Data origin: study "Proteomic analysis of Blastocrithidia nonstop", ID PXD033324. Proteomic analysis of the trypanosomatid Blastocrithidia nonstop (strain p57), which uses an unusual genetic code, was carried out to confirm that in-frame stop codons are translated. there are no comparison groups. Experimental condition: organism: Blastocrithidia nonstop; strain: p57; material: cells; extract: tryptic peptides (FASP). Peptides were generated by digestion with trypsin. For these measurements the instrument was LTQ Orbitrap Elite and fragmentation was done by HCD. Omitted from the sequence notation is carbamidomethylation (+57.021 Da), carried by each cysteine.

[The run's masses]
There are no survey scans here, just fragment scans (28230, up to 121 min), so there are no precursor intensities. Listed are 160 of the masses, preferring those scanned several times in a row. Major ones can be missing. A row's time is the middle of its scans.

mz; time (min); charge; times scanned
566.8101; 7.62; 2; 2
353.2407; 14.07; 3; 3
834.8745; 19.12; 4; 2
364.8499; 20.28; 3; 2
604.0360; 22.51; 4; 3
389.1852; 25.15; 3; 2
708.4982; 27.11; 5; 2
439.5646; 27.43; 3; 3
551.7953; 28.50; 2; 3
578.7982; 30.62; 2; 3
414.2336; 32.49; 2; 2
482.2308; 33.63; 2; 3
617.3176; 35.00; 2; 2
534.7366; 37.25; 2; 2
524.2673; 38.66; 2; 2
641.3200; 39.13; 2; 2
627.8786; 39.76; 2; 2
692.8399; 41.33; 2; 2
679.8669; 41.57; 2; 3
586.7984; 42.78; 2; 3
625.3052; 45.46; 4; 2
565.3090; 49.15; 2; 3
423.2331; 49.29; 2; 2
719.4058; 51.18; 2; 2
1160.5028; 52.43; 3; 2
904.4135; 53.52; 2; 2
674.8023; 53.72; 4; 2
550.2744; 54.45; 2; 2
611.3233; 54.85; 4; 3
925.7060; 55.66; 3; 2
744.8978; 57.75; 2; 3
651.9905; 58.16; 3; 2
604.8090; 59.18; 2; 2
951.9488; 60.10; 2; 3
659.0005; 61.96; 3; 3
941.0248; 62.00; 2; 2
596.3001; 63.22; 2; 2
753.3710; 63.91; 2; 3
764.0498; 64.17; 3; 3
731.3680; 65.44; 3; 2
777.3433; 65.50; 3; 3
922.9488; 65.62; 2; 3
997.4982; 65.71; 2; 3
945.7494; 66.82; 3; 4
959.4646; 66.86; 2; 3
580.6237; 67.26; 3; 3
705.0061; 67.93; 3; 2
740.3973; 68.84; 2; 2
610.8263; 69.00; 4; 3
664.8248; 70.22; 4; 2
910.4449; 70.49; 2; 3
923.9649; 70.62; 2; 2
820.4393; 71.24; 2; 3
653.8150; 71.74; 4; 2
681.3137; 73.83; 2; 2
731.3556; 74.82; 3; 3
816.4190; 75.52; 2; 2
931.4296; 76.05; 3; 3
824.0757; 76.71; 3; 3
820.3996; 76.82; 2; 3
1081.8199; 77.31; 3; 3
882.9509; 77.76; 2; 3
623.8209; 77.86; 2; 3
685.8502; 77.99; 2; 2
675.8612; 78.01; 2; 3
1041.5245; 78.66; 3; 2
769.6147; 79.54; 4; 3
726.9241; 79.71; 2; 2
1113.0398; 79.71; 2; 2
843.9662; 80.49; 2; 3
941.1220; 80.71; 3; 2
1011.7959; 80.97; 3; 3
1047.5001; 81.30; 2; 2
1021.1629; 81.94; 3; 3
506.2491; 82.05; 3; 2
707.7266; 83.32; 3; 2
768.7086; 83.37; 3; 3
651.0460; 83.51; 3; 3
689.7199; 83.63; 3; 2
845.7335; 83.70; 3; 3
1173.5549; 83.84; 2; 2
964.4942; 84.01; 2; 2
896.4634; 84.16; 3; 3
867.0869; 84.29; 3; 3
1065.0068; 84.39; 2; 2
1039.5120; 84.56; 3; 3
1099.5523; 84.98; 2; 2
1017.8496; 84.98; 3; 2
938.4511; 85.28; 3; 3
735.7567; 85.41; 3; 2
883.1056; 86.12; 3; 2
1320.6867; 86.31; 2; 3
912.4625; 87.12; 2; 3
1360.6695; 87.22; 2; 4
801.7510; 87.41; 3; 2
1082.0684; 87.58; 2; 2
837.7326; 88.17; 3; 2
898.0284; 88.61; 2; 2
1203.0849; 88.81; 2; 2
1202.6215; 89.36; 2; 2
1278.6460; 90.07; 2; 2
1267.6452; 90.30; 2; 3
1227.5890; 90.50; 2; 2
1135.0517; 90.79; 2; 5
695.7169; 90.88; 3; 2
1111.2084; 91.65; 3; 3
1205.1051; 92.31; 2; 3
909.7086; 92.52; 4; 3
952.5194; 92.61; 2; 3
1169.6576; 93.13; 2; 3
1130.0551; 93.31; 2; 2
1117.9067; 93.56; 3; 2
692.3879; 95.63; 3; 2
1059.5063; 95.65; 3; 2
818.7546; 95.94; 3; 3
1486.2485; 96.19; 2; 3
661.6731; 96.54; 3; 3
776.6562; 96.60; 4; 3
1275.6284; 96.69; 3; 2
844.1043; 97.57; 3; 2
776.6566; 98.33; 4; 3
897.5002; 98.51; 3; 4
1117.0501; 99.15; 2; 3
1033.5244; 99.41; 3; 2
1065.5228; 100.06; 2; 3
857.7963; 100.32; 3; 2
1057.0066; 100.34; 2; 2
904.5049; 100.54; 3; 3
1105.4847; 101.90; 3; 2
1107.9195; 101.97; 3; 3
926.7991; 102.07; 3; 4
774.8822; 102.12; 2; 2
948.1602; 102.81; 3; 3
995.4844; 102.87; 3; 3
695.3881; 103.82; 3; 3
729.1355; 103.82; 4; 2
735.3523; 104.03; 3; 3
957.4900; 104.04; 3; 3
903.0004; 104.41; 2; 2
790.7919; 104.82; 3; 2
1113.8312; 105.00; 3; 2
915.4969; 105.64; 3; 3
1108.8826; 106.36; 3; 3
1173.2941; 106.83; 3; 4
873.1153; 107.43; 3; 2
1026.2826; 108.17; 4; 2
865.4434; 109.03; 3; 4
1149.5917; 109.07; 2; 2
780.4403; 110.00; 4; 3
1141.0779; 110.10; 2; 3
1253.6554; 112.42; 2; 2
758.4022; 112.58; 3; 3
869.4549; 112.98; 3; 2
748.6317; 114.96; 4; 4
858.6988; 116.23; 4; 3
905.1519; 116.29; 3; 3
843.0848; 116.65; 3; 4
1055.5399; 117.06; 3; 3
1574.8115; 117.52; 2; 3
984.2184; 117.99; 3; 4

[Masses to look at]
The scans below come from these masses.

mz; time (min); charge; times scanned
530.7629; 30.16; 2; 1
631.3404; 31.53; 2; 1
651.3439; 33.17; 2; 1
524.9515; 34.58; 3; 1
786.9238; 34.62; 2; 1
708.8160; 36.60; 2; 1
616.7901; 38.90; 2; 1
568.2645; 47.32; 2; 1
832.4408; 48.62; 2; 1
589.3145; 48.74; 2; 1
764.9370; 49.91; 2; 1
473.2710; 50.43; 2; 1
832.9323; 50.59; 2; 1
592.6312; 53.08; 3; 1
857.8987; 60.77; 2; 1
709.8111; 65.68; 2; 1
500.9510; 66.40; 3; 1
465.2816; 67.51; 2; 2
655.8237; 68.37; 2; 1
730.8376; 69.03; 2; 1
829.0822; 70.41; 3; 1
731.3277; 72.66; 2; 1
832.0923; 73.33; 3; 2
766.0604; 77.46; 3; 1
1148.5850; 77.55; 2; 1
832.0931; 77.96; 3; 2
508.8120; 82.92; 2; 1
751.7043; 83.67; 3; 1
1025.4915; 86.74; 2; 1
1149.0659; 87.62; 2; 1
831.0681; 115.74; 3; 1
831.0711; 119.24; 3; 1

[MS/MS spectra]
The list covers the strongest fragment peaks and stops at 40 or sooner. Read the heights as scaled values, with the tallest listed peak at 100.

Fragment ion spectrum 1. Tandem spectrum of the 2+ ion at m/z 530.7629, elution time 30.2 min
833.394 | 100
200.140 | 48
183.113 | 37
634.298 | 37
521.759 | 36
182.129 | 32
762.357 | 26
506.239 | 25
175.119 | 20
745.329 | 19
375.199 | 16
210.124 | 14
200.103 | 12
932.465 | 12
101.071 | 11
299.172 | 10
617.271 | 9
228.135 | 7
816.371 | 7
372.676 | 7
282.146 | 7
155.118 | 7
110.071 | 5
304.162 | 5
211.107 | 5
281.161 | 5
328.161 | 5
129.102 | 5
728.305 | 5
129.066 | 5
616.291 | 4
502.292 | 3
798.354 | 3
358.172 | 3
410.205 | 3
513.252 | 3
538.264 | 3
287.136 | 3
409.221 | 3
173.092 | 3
Interpretation: QVAQQMAER
Probability correct: 0.99
Peak identities:
y_7 833.394
a_2 200.140
y_5 634.298
prec-H2O^2+ 521.759
y_6 762.357
y_4 506.239
y_1 175.119
y_6-NH3 745.329
y_3 375.199
b_2-H2O 210.124
int. AQ 200.103
y_8 932.465
a_1 101.071
b_3 299.172
y_5-NH3 617.271
b_2 228.135
y_7-NH3 816.371
y_6-H2O^2+ 372.676
b_3-NH3 282.146
y_2 304.162
b_2-NH3 211.107
b_3-H2O 281.161
int. AQQ 328.161
y_5-H2O 616.291
y_3-NH3 358.172
b_4-NH3 410.205
b_5-NH3 538.264
y_2-NH3 287.136
b_4-H2O 409.221

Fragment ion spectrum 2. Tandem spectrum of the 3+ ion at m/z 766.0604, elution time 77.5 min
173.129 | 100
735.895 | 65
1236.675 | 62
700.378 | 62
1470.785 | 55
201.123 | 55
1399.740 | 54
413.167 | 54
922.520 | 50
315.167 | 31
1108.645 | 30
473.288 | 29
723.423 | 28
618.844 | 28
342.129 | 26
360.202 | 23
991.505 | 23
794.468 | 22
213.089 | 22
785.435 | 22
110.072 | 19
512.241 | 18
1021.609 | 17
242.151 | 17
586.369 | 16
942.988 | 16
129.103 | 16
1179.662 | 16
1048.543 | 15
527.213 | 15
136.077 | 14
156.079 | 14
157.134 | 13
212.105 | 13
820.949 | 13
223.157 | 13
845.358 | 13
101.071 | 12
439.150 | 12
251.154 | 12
Interpretation: SINPDEAVAYGAAVQAHILSGGR
Probability correct: 0.90
Peak identities:
a_2 173.129
y_15^2+ 735.895
y_13 1236.675
y_14^2+ 700.378
y_15 1470.785
b_2 201.123
y_14 1399.740
int. PDEA 413.167
b_3 315.167
y_13^2+ 618.844
int. PDE 342.129
y_20^2+ 991.505
int. PD 213.089
y_16^2+ 785.435
imm H 110.072
int. AVA 242.151
y_19^2+ 942.988
y_12 1179.662
y_21^2+ 1048.543
imm Y 136.077
int. NP 212.105
y_17^2+ 820.949
imm Q 101.071

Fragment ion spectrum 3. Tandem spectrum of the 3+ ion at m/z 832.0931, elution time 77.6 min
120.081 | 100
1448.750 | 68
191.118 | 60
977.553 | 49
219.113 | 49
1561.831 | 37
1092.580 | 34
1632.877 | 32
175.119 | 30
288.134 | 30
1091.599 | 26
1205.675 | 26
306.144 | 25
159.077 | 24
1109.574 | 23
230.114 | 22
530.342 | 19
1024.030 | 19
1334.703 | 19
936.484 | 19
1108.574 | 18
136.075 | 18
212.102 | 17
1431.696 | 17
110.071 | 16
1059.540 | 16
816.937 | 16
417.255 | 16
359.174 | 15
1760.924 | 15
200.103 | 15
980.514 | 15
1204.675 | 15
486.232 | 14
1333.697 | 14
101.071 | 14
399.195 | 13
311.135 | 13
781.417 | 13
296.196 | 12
Interpretation: FASAASAQQAINELN(+0.98)GYNILNKR
Probability correct: 0.95
Peak identities:
imm F 120.081
y_12 1448.750
a_2 191.118
y_8 977.553
b_2 219.113
y_13 1561.831
y_9 1092.580
y_14 1632.877
y_1 175.119
b_3-H2O 288.134
y_10 1205.675
b_3 306.144
int. AS 159.077
int. ASA 230.114
y_4 530.342
y_18^2+ 1024.030
y_11 1334.703
y_16-NH3^2+ 936.484
imm Y 136.075
int. ASA-H2O 212.102
y_19^2+ 1059.540
y_14^2+ 816.937
y_3 417.255
b_4-H2O 359.174
y_15 1760.924
int. AQ 200.103
y_17^2+ 980.514
imm Q 101.071
int. AQQA 399.195
y_13^2+ 781.417

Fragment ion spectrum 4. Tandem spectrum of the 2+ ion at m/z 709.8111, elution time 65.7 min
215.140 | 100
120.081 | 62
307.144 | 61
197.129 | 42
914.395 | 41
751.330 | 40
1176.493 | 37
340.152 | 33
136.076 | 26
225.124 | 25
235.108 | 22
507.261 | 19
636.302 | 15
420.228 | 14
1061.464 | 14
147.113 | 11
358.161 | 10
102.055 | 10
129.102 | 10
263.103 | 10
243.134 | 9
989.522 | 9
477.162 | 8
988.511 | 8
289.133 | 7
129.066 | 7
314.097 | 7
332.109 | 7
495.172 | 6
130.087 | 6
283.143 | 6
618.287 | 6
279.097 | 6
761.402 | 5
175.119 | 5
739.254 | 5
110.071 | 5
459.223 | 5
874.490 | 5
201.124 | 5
Interpretation: EIDFYDESICK
Probability correct: 0.99
Peak identities:
a_2 215.140
imm F 120.081
y_2 307.144
y_7 914.395
y_6 751.330
y_9 1176.493
b_3-H2O 340.152
imm Y 136.076
b_2-H2O 225.124
int. DF-CO 235.108
y_4 507.261
y_5 636.302
y_3 420.228
y_8 1061.464
y_1 147.113
b_3 358.161
a_1 102.055
y_1-H2O 129.102
int. DF 263.103
b_2 243.134
y_2-H2O 289.133
int. DES-H2O 314.097
int. DES 332.109
int. YDES 495.172
y_1-NH3 130.087
y_5-H2O 618.287
int. YD 279.097
int. SI 201.124

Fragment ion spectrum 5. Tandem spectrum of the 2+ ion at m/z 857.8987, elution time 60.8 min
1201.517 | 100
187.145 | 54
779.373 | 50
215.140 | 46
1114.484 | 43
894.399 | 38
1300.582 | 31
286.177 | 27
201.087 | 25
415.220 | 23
Interpretation: TLAEVSGYN(+0.98)GTDMVTR
Probability correct: 0.90
Peak identities:
y_11 1201.517
a_2 187.145
y_7 779.373
b_2 215.140
y_10 1114.484
y_8 894.399
y_12 1300.582
b_3 286.177
int. AE 201.087
b_4 415.220

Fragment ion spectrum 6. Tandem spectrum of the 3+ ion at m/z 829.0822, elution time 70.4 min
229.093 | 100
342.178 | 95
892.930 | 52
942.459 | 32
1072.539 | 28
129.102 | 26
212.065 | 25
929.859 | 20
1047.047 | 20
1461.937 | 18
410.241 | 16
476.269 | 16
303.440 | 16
Interpretation: NNIIFVGPDAHSIEAMGDKIESK
Probability correct: 0.60
Peak identities:
b_2 229.093
b_3 342.178
y_17^2+ 892.930
y_18^2+ 942.459
y_20^2+ 1072.539
y_1-H2O 129.102
b_2-NH3 212.065
y_4 476.269

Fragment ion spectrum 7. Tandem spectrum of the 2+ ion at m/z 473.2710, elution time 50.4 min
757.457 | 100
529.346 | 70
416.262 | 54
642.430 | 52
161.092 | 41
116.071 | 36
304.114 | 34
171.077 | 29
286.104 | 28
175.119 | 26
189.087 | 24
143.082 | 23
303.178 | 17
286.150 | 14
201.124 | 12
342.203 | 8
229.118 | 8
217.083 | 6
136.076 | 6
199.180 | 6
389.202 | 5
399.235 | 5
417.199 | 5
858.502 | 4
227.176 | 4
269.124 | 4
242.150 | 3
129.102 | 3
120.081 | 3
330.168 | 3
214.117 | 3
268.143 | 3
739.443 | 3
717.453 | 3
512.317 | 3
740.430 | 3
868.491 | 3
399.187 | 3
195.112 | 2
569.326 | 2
Interpretation: STDLLIQR
Probability correct: 0.99
Peak identities:
y_6 757.457
y_4 529.346
y_3 416.262
y_5 642.430
a_2 161.092
b_3 304.114
b_2-H2O 171.077
b_3-H2O 286.104
y_1 175.119
b_2 189.087
y_2 303.178
y_2-NH3 286.150
int. DL-CO 201.124
int. DLL 342.203
int. DL 229.118
int. TD 217.083
int. LL-CO 199.180
a_4 389.202
y_3-NH3 399.235
b_4 417.199
y_7 858.502
int. LL 227.176
int. IQ 242.150
int. TDL 330.168
y_6-H2O 739.443
y_4-NH3 512.317
y_6-NH3 740.430
b_4-H2O 399.187

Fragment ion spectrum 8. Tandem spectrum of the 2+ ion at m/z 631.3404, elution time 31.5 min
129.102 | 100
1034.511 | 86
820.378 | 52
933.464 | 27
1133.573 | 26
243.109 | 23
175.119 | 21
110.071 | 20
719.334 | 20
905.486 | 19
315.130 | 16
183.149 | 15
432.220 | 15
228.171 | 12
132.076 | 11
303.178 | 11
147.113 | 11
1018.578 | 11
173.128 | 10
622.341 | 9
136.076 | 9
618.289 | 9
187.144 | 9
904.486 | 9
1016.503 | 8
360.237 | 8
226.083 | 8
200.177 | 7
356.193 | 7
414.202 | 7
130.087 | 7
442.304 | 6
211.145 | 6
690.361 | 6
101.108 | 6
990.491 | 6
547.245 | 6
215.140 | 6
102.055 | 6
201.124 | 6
Interpretation: no reliable match

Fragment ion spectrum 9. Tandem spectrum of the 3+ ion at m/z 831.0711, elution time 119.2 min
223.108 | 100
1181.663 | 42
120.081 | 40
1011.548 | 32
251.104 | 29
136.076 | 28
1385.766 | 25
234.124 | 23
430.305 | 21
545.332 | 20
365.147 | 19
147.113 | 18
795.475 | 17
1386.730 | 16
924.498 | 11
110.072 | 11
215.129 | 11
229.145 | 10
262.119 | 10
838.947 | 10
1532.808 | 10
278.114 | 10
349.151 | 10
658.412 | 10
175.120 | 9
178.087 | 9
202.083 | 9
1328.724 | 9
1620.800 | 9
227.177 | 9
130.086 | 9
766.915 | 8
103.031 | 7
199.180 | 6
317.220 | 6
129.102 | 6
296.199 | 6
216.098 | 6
Interpretation: SYNFSDTGSFGFGISEHIDLGIK
Probability correct: 0.90
Peak identities:
a_2 223.108
y_11 1181.663
imm F 120.081
y_9 1011.548
b_2 251.104
imm Y 136.076
y_13 1385.766
int. NF-CO 234.124
y_4 430.305
y_5 545.332
b_3 365.147
y_1 147.113
y_7 795.475
imm H 110.072
int. NF 262.119
y_16^2+ 838.947
y_14 1532.808
int. YN 278.114
int. NFS 349.151
y_6 658.412
y_12 1328.724
y_1-NH3 130.086
y_14^2+ 766.915
y_3 317.220
y_1-H2O 129.102

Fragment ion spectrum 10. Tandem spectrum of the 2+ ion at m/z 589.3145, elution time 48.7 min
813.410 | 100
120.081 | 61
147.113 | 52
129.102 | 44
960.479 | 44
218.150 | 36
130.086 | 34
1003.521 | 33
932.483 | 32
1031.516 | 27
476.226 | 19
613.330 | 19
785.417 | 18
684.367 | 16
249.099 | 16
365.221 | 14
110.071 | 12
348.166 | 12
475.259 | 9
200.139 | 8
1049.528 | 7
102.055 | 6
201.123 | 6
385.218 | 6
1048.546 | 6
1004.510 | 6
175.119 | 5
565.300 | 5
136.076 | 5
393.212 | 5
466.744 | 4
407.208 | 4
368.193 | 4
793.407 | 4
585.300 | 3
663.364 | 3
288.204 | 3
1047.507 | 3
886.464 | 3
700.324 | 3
Interpretation: LDRLDAEFAK
Probability correct: 0.99
Peak identities:
b_7 813.410
imm F 120.081
y_1 147.113
y_1-H2O 129.102
b_8 960.479
y_2 218.150
y_1-NH3 130.086
a_9 1003.521
y_8-NH3 932.483
b_9 1031.516
b_5 613.330
a_7 785.417
b_6 684.367
y_3 365.221
y_8^2+ 475.259
y_2-H2O 200.139
imm E 102.055
a_2 201.123
b_3 385.218
y_5 565.300
y_8-NH3^2+ 466.744
b_7^2+ 407.208
b_3-NH3 368.193
y_7 793.407
y_9-NH3 1047.507

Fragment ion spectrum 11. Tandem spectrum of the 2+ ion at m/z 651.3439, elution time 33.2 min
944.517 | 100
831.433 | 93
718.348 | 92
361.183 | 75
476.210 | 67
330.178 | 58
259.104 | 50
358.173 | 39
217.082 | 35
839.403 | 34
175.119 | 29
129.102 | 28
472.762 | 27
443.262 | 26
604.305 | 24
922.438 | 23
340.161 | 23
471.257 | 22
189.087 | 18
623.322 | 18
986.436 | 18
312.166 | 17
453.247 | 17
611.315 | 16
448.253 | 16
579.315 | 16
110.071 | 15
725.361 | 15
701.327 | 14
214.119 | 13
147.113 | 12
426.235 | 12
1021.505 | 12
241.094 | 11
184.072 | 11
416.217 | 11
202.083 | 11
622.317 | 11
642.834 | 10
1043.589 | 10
Interpretation: GSGGVLLNKN(+0.98)GER
Probability correct: 0.99
Peak identities:
y_8 944.517
y_7 831.433
y_6 718.348
y_3 361.183
y_4 476.210
a_5 330.178
b_4 259.104
b_5 358.173
y_1 175.119
y_8^2+ 472.762
a_6 443.262
y_5 604.305
b_5-H2O 340.161
b_6 471.257
b_6-H2O 453.247
y_11^2+ 579.315
y_6-NH3 701.327
int. GGV 214.119
b_4-H2O 241.094
b_3-H2O 184.072
y_7^2+ 416.217
b_3 202.083
prec-NH3^2+ 642.834
y_9 1043.589

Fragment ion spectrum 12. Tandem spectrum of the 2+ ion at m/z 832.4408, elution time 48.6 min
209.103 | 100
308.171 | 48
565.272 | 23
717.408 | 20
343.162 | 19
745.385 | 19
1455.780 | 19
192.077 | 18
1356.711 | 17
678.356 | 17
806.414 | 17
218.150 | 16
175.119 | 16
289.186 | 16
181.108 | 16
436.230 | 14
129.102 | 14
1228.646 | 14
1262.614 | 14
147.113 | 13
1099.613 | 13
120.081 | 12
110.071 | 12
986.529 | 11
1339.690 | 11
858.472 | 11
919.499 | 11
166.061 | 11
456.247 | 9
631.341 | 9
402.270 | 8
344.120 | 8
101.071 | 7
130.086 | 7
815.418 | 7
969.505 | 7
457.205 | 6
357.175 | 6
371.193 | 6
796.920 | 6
Interpretation: AHVQEIQINGGDIAAK
Probability correct: 0.99
Peak identities:
b_2 209.103
b_3 308.171
b_5 565.272
int. GGDI 343.162
y_8 745.385
y_14 1455.780
y_13 1356.711
b_6 678.356
b_7 806.414
y_2 218.150
y_3 289.186
a_2 181.108
b_4 436.230
y_1-H2O 129.102
y_12 1228.646
b_12 1262.614
y_1 147.113
y_11 1099.613
imm H 110.071
y_10 986.529
y_13-NH3 1339.690
y_9 858.472
b_8 919.499
y_7 631.341
y_4 402.270
int. NGGD 344.120
imm Q 101.071
y_1-NH3 130.086
y_10-NH3 969.505
int. VQE 357.175
int. QEI 371.193
y_15^2+ 796.920

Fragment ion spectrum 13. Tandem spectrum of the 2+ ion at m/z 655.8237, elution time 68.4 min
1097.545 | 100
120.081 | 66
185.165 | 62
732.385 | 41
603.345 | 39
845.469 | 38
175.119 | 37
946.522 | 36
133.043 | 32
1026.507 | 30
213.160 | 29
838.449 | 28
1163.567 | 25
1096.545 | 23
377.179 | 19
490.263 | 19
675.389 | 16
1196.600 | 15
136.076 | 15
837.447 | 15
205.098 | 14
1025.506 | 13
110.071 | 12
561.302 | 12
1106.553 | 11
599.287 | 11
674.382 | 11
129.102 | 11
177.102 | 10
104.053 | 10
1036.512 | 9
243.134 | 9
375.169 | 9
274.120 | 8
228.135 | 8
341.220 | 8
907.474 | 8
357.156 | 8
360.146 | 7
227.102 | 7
Interpretation: FGCTLELISDR
Probability correct: 0.99
Peak identities:
imm F 120.081
y_6 732.385
y_5 603.345
y_7 845.469
y_1 175.119
y_8 946.522
imm C(cam) 133.043
y_10 1163.567
y_3 377.179
y_4 490.263
b_2 205.098
y_9 1106.553
a_2 177.102
int. LE 243.134
int. CTL 375.169
y_3-NH3 360.146

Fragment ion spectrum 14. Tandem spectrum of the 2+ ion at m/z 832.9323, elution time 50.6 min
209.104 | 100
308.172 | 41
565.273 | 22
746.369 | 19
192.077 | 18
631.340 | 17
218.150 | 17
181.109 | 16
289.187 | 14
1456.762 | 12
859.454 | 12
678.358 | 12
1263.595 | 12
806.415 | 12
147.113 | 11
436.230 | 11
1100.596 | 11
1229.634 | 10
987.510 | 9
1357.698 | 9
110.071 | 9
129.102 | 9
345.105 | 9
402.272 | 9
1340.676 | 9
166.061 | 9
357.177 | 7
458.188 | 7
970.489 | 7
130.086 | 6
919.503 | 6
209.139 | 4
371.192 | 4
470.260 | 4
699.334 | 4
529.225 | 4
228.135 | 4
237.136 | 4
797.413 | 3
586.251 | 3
Relative to scan 12, this peptide measures about 0.98 Da heavier. The peaks in common include scan 12's b_6, b_7, b_8, y_1, y_2, y_3, y_4 and y_7. Shifted by that mass: scan 12's b_12 to 1263.595, y_8 to 746.369, y_9 to 859.454, y_10 to 987.510, y_11 to 1100.596.
Interpretation: AHVQEIQIN(+0.98)GGDIAAK
Probability correct: 0.99
Peak identities:
b_2 209.104
b_3 308.172
b_5 565.273
y_8 746.369
y_7 631.340
y_2 218.150
a_2 181.109
y_3 289.187
y_14 1456.762
y_9 859.454
b_6 678.358
b_12 1263.595
b_7 806.415
y_1 147.113
b_4 436.230
y_11 1100.596
y_12 1229.634
y_10 987.510
y_13 1357.698
imm H 110.071
y_1-H2O 129.102
int. N(+0.98)GGD 345.105
y_4 402.272
y_13-NH3 1340.676
int. VQE 357.177
y_10-NH3 970.489
y_1-NH3 130.086
b_8 919.503
int. HV-CO 209.139
int. QEI 371.192
int. VQEI 470.260
int. VQ 228.135
int. HV 237.136
y_15^2+ 797.413

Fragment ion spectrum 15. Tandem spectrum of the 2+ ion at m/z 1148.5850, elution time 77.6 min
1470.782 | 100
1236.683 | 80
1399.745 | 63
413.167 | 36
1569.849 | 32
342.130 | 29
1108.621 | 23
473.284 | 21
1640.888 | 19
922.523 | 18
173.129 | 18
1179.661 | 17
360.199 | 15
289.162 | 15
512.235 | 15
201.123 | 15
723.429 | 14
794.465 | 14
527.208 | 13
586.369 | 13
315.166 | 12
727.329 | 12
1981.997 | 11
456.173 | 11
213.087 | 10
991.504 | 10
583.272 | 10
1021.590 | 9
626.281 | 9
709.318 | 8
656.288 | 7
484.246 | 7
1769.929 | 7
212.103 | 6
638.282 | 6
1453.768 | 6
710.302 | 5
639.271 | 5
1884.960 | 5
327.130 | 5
The same neutral mass as scan 2, in a different charge state and at about the same time. The peaks in common include scan 2's b_2, b_3, y_12, y_13, y_14, y_15 and y_20^2+.
Interpretation: SINPDEAVAYGAAVQAHILSGGR
Probability correct: 0.99
Peak identities:
y_15 1470.782
y_13 1236.683
y_14 1399.745
int. PDEA 413.167
y_16 1569.849
int. PDE 342.130
y_11 1108.621
y_17 1640.888
a_2 173.129
y_12 1179.661
y_3 289.162
int. PDEAV 512.235
b_2 201.123
b_3 315.166
b_7 727.329
y_20 1981.997
int. NPDE 456.173
int. PD 213.087
y_20^2+ 991.504
int. PDEAVA 583.272
b_7-H2O 709.318
b_6 656.288
y_18 1769.929
int. NP 212.103
b_6-H2O 638.282
y_15-NH3 1453.768
b_7-NH3 710.302
y_19 1884.960
int. NPD 327.130

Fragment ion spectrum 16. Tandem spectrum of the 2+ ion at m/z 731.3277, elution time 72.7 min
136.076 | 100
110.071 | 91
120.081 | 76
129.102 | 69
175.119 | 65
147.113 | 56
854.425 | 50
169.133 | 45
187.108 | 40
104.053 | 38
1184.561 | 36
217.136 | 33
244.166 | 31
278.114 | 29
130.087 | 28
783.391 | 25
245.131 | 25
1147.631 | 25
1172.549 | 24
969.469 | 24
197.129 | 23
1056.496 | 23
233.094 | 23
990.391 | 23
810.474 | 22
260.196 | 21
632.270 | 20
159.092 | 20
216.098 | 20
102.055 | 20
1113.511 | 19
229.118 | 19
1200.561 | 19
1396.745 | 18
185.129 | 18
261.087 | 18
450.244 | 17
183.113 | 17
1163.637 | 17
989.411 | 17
Interpretation: YNAGSN(+0.98)AWFFQR
Probability correct: 0.99
Peak identities:
imm Y 136.076
imm F 120.081
y_1 175.119
y_6 854.425
y_10 1184.561
b_2 278.114
y_5 783.391
y_7 969.469
y_8 1056.496
imm W 159.092
int. AGS 216.098
y_9 1113.511
b_2-NH3 261.087
y_3 450.244

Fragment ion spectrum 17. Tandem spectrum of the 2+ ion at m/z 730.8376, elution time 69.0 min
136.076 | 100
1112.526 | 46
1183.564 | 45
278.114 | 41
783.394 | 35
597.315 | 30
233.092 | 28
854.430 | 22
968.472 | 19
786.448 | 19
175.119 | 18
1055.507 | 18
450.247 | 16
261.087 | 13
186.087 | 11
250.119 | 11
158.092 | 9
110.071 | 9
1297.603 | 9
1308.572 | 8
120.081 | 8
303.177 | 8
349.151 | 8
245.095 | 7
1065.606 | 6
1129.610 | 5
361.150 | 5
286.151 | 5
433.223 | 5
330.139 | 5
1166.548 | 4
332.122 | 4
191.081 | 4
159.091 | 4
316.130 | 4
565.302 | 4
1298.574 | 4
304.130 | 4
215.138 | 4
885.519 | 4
Compared with scan 16, this peptide measures about 0.98 Da lighter. The peaks in common include scan 16's b_2, y_1, y_3, y_5 and y_6. Moved by the same mass: that scan's y_7 to 968.472, y_8 to 1055.507, y_9 to 1112.526, y_10 to 1183.564.
Interpretation: YNAGSNAWFFQR
Probability correct: 0.99
Peak identities:
imm Y 136.076
y_9 1112.526
y_10 1183.564
b_2 278.114
y_5 783.394
y_4 597.315
y_6 854.430
y_7 968.472
y_1 175.119
y_8 1055.507
y_3 450.247
b_2-NH3 261.087
int. NA 186.087
a_2 250.119
y_1-NH3 158.092
y_11 1297.603
imm F 120.081
y_2 303.177
b_3 349.151
y_2-NH3 286.151
y_3-NH3 433.223
int. NAGS 330.139
y_10-NH3 1166.548
b_3-NH3 332.122
imm W 159.091

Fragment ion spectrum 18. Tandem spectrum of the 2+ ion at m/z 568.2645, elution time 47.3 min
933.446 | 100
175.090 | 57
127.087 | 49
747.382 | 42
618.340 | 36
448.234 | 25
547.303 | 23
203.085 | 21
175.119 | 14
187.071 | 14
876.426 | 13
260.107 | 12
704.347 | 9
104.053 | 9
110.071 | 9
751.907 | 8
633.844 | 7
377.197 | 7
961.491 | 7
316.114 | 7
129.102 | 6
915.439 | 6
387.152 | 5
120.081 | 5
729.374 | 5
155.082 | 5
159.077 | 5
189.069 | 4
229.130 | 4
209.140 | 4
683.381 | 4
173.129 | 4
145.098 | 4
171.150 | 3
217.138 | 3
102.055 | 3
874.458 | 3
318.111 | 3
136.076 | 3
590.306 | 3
Interpretation: AMGEEAVAMAR
Probability correct: 0.99
Peak identities:
y_9 933.446
a_2 175.090
y_7 747.382
y_6 618.340
y_4 448.234
y_5 547.303
b_2 203.085
y_1 175.119
int. GE 187.071
y_8 876.426
b_3 260.107
imm M 104.053
y_3 377.197
int. GEE 316.114
y_9-H2O 915.439
int. GEEA 387.152
y_7-H2O 729.374
int. GE-CO 159.077
int. MG 189.069
y_2-NH3 229.130
imm E 102.055
int. MGE 318.111

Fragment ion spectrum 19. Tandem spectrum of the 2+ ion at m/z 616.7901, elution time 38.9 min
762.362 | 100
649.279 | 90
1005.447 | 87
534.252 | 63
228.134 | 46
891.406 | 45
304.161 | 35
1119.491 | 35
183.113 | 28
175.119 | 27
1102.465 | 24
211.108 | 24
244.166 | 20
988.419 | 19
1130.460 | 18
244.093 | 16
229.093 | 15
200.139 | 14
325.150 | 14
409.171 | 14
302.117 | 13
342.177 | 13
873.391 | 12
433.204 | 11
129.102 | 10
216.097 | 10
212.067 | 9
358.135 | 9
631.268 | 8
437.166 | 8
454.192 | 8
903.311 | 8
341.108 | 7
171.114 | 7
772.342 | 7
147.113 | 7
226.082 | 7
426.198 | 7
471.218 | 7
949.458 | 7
Interpretation: LNNELDTEER
Probability correct: 0.99
Peak identities:
y_6 762.362
y_5 649.279
y_8 1005.447
y_4 534.252
b_2 228.134
y_7 891.406
y_2 304.161
y_9 1119.491
y_1 175.119
y_9-NH3 1102.465
b_2-NH3 211.108
y_8-NH3 988.419
int. NE 244.093
int. NN 229.093
a_2 200.139
b_3-NH3 325.150
b_3 342.177
y_7-H2O 873.391
y_3 433.204
int. NE-CO 216.097
int. NNE 358.135
y_5-H2O 631.268
b_4-NH3 454.192
int. NE-H2O 226.082
b_4 471.218

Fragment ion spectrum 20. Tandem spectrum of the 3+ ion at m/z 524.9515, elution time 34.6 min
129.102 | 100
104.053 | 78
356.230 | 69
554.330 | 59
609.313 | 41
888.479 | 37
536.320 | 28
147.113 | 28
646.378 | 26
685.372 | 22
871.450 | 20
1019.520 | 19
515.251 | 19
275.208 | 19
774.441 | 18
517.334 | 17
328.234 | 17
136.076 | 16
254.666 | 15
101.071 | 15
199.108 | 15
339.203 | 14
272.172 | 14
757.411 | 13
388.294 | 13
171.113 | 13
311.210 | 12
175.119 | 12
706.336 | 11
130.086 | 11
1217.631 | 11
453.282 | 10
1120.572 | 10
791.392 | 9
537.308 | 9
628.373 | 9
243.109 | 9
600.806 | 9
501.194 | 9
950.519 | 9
Interpretation: KAGVPTMNQEELKK
Probability correct: 0.99
Peak identities:
y_1-H2O 129.102
imm M 104.053
b_4 356.230
b_6 554.330
y_10^2+ 609.313
y_7 888.479
b_6-H2O 536.320
y_1 147.113
y_5 646.378
b_7 685.372
y_7-NH3 871.450
y_8 1019.520
y_2 275.208
y_6 774.441
y_4 517.334
a_4 328.234
imm Q 101.071
int. PT 199.108
b_4-NH3 339.203
y_6-NH3 757.411
y_3 388.294
int. PT-CO 171.113
y_1-NH3 130.086
y_10 1217.631
b_5 453.282
y_9 1120.572
b_6-NH3 537.308
y_5-H2O 628.373
int. NQ 243.109
y_10-NH3^2+ 600.806
int. NQEE 501.194

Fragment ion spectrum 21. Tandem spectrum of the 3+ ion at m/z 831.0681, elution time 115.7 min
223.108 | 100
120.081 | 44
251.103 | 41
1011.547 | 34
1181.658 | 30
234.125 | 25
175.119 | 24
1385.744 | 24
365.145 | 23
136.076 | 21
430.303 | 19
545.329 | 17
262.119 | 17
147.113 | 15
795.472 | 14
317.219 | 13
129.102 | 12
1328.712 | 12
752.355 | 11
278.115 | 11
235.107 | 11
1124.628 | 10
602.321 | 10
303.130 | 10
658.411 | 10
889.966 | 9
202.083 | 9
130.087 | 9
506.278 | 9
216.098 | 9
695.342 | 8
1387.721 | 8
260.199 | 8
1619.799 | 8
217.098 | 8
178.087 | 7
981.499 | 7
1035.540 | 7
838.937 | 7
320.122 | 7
Same precursor as scan 9, but 4 min earlier. Recurring here: that scan's y_5, y_6, y_7, y_9, y_11, y_12, y_13 and y_16^2+.
Interpretation: SYNFSDTGSFGFGISEHIDLGIK
Probability correct: 0.90
Peak identities:
a_2 223.108
imm F 120.081
b_2 251.103
y_9 1011.547
y_11 1181.658
int. NF-CO 234.125
y_13 1385.744
b_3 365.145
imm Y 136.076
y_4 430.303
y_5 545.329
int. NF 262.119
y_1 147.113
y_7 795.472
y_3 317.219
y_1-H2O 129.102
y_12 1328.712
int. YN 278.115
int. FS 235.107
y_10 1124.628
y_6 658.411
y_1-NH3 130.087
y_9^2+ 506.278
y_2 260.199
int. FS-H2O 217.098
y_16^2+ 838.937

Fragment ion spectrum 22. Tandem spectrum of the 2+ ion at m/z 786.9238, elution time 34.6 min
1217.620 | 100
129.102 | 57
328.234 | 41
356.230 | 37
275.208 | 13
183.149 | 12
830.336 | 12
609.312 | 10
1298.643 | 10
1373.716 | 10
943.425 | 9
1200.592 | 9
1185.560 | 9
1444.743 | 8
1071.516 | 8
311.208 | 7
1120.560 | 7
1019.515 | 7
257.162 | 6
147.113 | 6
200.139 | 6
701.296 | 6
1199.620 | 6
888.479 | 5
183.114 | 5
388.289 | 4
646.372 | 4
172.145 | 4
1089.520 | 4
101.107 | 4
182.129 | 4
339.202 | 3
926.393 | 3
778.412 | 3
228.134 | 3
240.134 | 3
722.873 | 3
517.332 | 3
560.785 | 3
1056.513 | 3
Same neutral mass as scan 20, at another charge and at about the same time. Shared peaks include that scan's y_3, y_4, y_5, y_7, y_8, y_9, y_10 and y_10^2+.
Interpretation: KAGVPTMNQEELKK
Probability correct: 0.99
Peak identities:
y_10 1217.620
y_1-H2O 129.102
a_4 328.234
b_4 356.230
y_2 275.208
y_10^2+ 609.312
b_12 1298.643
y_12 1373.716
y_10-NH3 1200.592
b_11 1185.560
y_13 1444.743
y_9 1120.560
y_8 1019.515
b_3 257.162
y_1 147.113
b_2 200.139
int. PTMNQE 701.296
y_10-H2O 1199.620
y_7 888.479
b_2-NH3 183.114
y_3 388.289
y_5 646.372
a_2 172.145
a_1 101.107
b_2-H2O 182.129
b_4-NH3 339.202
prec-NH3^2+ 778.412
int. AGV 228.134
b_3-NH3 240.134
y_13^2+ 722.873
y_4 517.332
y_9^2+ 560.785
b_10 1056.513

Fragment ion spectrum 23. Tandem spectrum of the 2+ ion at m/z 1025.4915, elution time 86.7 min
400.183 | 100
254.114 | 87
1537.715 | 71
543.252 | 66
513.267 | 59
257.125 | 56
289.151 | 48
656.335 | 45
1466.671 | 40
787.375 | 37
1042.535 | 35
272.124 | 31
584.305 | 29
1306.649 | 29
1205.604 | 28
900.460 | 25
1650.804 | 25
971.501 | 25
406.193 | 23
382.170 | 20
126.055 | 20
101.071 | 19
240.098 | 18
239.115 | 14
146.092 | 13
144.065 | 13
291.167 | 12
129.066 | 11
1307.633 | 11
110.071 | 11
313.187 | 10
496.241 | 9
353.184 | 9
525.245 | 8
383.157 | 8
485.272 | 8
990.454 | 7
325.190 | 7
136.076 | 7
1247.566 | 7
Interpretation: (+42.01)-TQQLACTYAALMLHDSGK
Probability correct: 0.99
Peak identities:
b_3 400.183
b_2-H2O 254.114
y_14 1537.715
y_5 543.252
b_4 513.267
int. QQ 257.125
y_6 656.335
y_13 1466.671
y_7 787.375
y_10 1042.535
b_2 272.124
b_5 584.305
y_12 1306.649
y_11 1205.604
y_8 900.460
y_15 1650.804
y_9 971.501
y_4 406.193
b_3-H2O 382.170
imm Q 101.071
b_1 144.065
y_3 291.167
imm H 110.071
int. QLA 313.187
b_4-NH3 496.241
y_5-H2O 525.245
b_3-NH3 383.157
a_4 485.272
imm Y 136.076

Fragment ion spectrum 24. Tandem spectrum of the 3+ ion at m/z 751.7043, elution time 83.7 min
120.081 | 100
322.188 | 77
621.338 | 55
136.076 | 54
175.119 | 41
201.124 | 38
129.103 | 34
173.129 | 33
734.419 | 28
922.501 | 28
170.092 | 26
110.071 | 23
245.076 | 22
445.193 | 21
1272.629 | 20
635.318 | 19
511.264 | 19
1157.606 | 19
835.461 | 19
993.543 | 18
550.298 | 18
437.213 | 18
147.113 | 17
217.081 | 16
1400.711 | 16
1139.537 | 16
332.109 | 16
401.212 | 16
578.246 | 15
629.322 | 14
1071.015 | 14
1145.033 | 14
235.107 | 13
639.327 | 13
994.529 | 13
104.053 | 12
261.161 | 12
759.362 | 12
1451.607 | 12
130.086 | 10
Interpretation: LSEDVFYKDYASTIAIDFR
Probability correct: 0.99
Peak identities:
imm F 120.081
y_2 322.188
y_5 621.338
imm Y 136.076
y_1 175.119
b_2 201.124
a_2 173.129
y_6 734.419
y_8 922.501
int. ED 245.076
b_4 445.193
y_7 835.461
y_9 993.543
y_4 550.298
y_3 437.213
int. SE 217.081
int. SED 332.109
int. YA 235.107

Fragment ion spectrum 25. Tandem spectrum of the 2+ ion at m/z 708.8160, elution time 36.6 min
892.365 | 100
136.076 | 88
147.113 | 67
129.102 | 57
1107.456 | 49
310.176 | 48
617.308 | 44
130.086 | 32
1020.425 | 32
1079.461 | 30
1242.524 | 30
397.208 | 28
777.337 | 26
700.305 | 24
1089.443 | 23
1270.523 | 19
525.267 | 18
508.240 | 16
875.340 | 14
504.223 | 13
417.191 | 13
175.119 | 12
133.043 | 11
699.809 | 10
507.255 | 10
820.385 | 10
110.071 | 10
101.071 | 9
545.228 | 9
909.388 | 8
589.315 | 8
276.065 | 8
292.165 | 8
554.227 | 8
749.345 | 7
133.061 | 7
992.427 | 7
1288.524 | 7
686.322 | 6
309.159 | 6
Interpretation: RMESLCDQSYK
Probability correct: 0.99
Peak identities:
b_7 892.365
imm Y 136.076
y_1 147.113
y_1-H2O 129.102
b_9 1107.456
y_2 310.176
b_5 617.308
y_1-NH3 130.086
b_8 1020.425
a_9 1079.461
y_10-H2O 1242.524
y_3 397.208
b_6 777.337
prec-NH3^2+ 700.305
b_9-H2O 1089.443
b_10 1270.523
y_4 525.267
y_4-NH3 508.240
b_7-NH3 875.340
b_4 504.223
b_3 417.191
imm C(cam) 133.043
prec-H2O^2+ 699.809
y_4-H2O 507.255
imm Q 101.071
b_9-H2O^2+ 545.228
a_5 589.315
int. CD 276.065
y_2-H2O 292.165
b_9^2+ 554.227
a_6 749.345
a_8 992.427
b_5^2+ 309.159

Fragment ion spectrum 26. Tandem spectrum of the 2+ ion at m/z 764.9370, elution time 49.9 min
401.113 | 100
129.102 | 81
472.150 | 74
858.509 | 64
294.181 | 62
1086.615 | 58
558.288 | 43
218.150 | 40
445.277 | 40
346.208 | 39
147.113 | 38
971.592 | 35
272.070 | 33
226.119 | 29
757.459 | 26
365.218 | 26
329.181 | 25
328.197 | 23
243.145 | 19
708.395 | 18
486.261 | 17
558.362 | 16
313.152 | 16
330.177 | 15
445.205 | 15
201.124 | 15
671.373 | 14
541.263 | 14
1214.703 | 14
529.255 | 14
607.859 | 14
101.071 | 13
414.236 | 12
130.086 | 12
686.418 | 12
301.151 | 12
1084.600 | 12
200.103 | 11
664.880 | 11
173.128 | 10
Interpretation: ISNKDITAQIVQAK
Probability correct: 0.99
Peak identities:
y_1-H2O 129.102
y_8 858.509
y_10 1086.615
b_5 558.288
y_2 218.150
y_4 445.277
y_3 346.208
y_1 147.113
y_9 971.592
y_7 757.459
y_3-NH3 329.181
y_3-H2O 328.197
int. NK 243.145
y_13^2+ 708.395
b_9^2+ 486.261
y_5 558.362
int. SNK 330.177
int. SNKD 445.205
b_2 201.124
b_6 671.373
b_5-NH3 541.263
y_11 1214.703
y_11^2+ 607.859
imm Q 101.071
int. ITAQ 414.236
y_1-NH3 130.086
y_6 686.418
int. TAQ 301.151
b_10 1084.600
int. AQ 200.103
y_12^2+ 664.880
a_2 173.128

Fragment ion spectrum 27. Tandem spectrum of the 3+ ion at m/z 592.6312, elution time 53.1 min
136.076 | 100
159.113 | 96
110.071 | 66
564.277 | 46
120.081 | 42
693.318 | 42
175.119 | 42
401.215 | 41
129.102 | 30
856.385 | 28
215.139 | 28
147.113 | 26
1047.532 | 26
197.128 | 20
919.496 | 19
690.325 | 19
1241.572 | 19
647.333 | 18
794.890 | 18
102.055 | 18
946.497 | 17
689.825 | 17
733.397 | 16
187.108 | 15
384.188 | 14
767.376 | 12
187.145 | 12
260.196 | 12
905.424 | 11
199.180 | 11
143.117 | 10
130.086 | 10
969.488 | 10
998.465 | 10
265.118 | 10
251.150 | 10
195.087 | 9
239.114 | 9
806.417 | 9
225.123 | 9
Interpretation: no confident match

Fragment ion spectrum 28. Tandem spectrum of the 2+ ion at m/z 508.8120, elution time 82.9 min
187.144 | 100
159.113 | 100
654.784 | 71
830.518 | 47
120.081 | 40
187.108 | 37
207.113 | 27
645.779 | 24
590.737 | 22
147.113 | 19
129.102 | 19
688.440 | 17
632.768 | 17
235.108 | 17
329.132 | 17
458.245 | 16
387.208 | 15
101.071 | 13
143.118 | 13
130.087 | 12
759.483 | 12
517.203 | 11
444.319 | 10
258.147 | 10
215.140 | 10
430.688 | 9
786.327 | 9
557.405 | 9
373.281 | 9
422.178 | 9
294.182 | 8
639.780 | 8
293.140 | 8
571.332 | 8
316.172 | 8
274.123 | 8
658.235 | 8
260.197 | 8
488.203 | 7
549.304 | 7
Interpretation: SVAAMLALLK
Probability correct: 0.99
Peak identities:
a_2 159.113
y_8 830.518
b_2 187.108
y_1 147.113
y_1-H2O 129.102
y_6 688.440
int. AAML 387.208
y_1-NH3 130.087
y_7 759.483
y_4 444.319
b_3 258.147
y_5 557.405
y_3 373.281
int. AML 316.172
int. AAM 274.123
y_2 260.197

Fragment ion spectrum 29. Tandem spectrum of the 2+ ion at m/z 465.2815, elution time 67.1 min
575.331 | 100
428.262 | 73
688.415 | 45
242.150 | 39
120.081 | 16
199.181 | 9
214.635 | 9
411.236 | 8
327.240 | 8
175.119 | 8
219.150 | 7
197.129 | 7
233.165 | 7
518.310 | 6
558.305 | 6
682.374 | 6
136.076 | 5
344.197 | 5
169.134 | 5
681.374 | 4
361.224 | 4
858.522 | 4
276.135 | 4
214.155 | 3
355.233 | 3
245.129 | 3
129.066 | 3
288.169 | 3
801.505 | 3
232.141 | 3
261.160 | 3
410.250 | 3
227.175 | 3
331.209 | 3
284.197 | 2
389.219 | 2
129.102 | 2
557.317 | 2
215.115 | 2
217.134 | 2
Interpretation: AGLIFPVGR
Probability correct: 0.99
Peak identities:
y_5 575.331
y_4 428.262
y_6 688.415
b_3 242.150
imm F 120.081
int. LI-CO 199.181
y_4^2+ 214.635
y_4-NH3 411.236
a_4 327.240
y_1 175.119
int. PV 197.129
int. IF-CO 233.165
y_5-NH3 558.305
int. FPV 344.197
int. PV-CO 169.134
y_8 858.522
a_3 214.155
b_4 355.233
int. FP 245.129
b_2 129.066
y_5^2+ 288.169
y_7 801.505
y_2 232.141
int. IF 261.160
y_4-H2O 410.250
int. LI 227.175
y_3 331.209
int. GLI 284.197
y_2-NH3 215.115
int. FP-CO 217.134

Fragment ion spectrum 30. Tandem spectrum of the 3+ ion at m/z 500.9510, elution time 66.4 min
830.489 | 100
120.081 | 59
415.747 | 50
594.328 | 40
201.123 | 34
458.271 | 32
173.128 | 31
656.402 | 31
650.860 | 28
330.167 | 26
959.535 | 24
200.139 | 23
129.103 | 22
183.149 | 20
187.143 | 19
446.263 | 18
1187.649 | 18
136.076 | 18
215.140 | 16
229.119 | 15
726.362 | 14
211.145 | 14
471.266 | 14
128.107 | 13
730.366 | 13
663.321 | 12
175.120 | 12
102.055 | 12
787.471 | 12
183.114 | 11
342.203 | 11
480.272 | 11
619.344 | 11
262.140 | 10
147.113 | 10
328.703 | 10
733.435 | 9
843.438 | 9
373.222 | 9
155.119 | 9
Interpretation: VTLDIEPFKPVSR
Probability correct: 0.99
Peak identities:
y_7 830.489
imm F 120.081
y_7^2+ 415.747
y_10^2+ 594.328
b_2 201.123
y_4 458.271
a_2 173.128
y_11^2+ 650.860
int. TLD 330.167
y_8 959.535
int. TL-CO 187.143
y_10 1187.649
int. TL 215.140
int. LD 229.119
y_8-H2O^2+ 471.266
y_1 175.120
imm E 102.055
b_2-H2O 183.114
int. LDI 342.203
y_8^2+ 480.272
y_6 733.435
int. PFK 373.222

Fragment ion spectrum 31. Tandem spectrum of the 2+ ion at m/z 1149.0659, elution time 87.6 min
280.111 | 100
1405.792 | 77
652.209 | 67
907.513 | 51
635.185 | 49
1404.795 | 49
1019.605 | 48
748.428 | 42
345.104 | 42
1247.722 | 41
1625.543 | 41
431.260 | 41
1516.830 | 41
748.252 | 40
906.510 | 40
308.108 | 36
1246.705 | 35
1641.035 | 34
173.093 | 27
Interpretation: CFNDDIQGTGAVISAGFLNAVK
Probability correct: 0.90
Peak identities:
a_2 280.111
y_15 M+1 1405.792
b_5 652.209
b_5-NH3 635.185
y_15 1404.795
y_10 1019.605
y_7 748.428
int. NDD 345.104
y_4 431.260
b_6-NH3 748.252
y_9 906.510
b_2 308.108
y_13 1246.705

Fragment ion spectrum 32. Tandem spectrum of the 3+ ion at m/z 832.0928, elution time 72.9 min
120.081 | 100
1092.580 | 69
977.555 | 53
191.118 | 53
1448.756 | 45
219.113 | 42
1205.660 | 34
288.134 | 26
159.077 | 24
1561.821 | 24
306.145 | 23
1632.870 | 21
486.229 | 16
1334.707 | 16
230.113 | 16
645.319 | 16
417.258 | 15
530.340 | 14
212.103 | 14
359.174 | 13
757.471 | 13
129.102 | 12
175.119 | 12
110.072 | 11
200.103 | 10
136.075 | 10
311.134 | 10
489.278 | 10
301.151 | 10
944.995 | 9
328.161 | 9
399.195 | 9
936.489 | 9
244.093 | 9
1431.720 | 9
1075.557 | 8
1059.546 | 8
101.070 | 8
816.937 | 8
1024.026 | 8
The same precursor as scan 3, but 5 min earlier. Shared peaks include scan 3's y_10, y_11, y_12, y_13, y_14, y_14^2+, y_18^2+ and y_19^2+.
Interpretation: FASAASAQQAINELN(+0.98)GYNILNKR
Probability correct: 0.99
Peak identities:
imm F 120.081
y_9 1092.580
y_8 977.555
a_2 191.118
y_12 1448.756
b_2 219.113
y_10 1205.660
b_3-H2O 288.134
int. AS 159.077
y_13 1561.821
b_3 306.145
y_14 1632.870
y_11 1334.707
int. ASA 230.113
y_3 417.258
y_4 530.340
int. ASA-H2O 212.103
b_4-H2O 359.174
y_6 757.471
y_1 175.119
int. AQ 200.103
imm Y 136.075
y_8^2+ 489.278
int. ASAA 301.151
y_16^2+ 944.995
int. AQQ 328.161
y_16-NH3^2+ 936.489
int. NE 244.093
y_12-NH3 1431.720
y_9-NH3 1075.557
y_19^2+ 1059.546
imm Q 101.070
y_14^2+ 816.937
y_18^2+ 1024.026

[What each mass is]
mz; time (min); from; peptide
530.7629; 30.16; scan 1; QVAQQMAER
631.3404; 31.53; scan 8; unknown
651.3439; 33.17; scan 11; GSGGVLLNKN(+0.98)GER
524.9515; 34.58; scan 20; KAGVPTMNQEELKK
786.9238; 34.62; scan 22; KAGVPTMNQEELKK
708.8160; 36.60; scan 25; RMESLCDQSYK
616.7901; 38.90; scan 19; LNNELDTEER
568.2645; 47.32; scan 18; AMGEEAVAMAR
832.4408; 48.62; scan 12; AHVQEIQINGGDIAAK
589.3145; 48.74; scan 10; LDRLDAEFAK
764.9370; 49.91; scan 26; ISNKDITAQIVQAK
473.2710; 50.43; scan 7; STDLLIQR
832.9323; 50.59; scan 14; AHVQEIQIN(+0.98)GGDIAAK
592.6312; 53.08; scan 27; unknown
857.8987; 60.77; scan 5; TLAEVSGYN(+0.98)GTDMVTR
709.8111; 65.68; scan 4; EIDFYDESICK
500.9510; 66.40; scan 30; VTLDIEPFKPVSR
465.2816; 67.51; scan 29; AGLIFPVGR
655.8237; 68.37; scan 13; FGCTLELISDR
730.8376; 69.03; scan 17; YNAGSNAWFFQR
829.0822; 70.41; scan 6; NNIIFVGPDAHSIEAMGDKIESK (uncertain)
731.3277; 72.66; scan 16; YNAGSN(+0.98)AWFFQR
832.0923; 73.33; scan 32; FASAASAQQAINELN(+0.98)GYNILNKR
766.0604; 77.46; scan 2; SINPDEAVAYGAAVQAHILSGGR
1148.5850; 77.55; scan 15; SINPDEAVAYGAAVQAHILSGGR
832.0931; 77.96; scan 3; FASAASAQQAINELN(+0.98)GYNILNKR
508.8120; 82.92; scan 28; SVAAMLALLK
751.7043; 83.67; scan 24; LSEDVFYKDYASTIAIDFR
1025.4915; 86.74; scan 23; (+42.01)-TQQLACTYAALMLHDSGK
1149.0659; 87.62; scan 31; CFNDDIQGTGAVISAGFLNAVK
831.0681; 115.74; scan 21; SYNFSDTGSFGFGISEHIDLGIK
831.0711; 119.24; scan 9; SYNFSDTGSFGFGISEHIDLGIK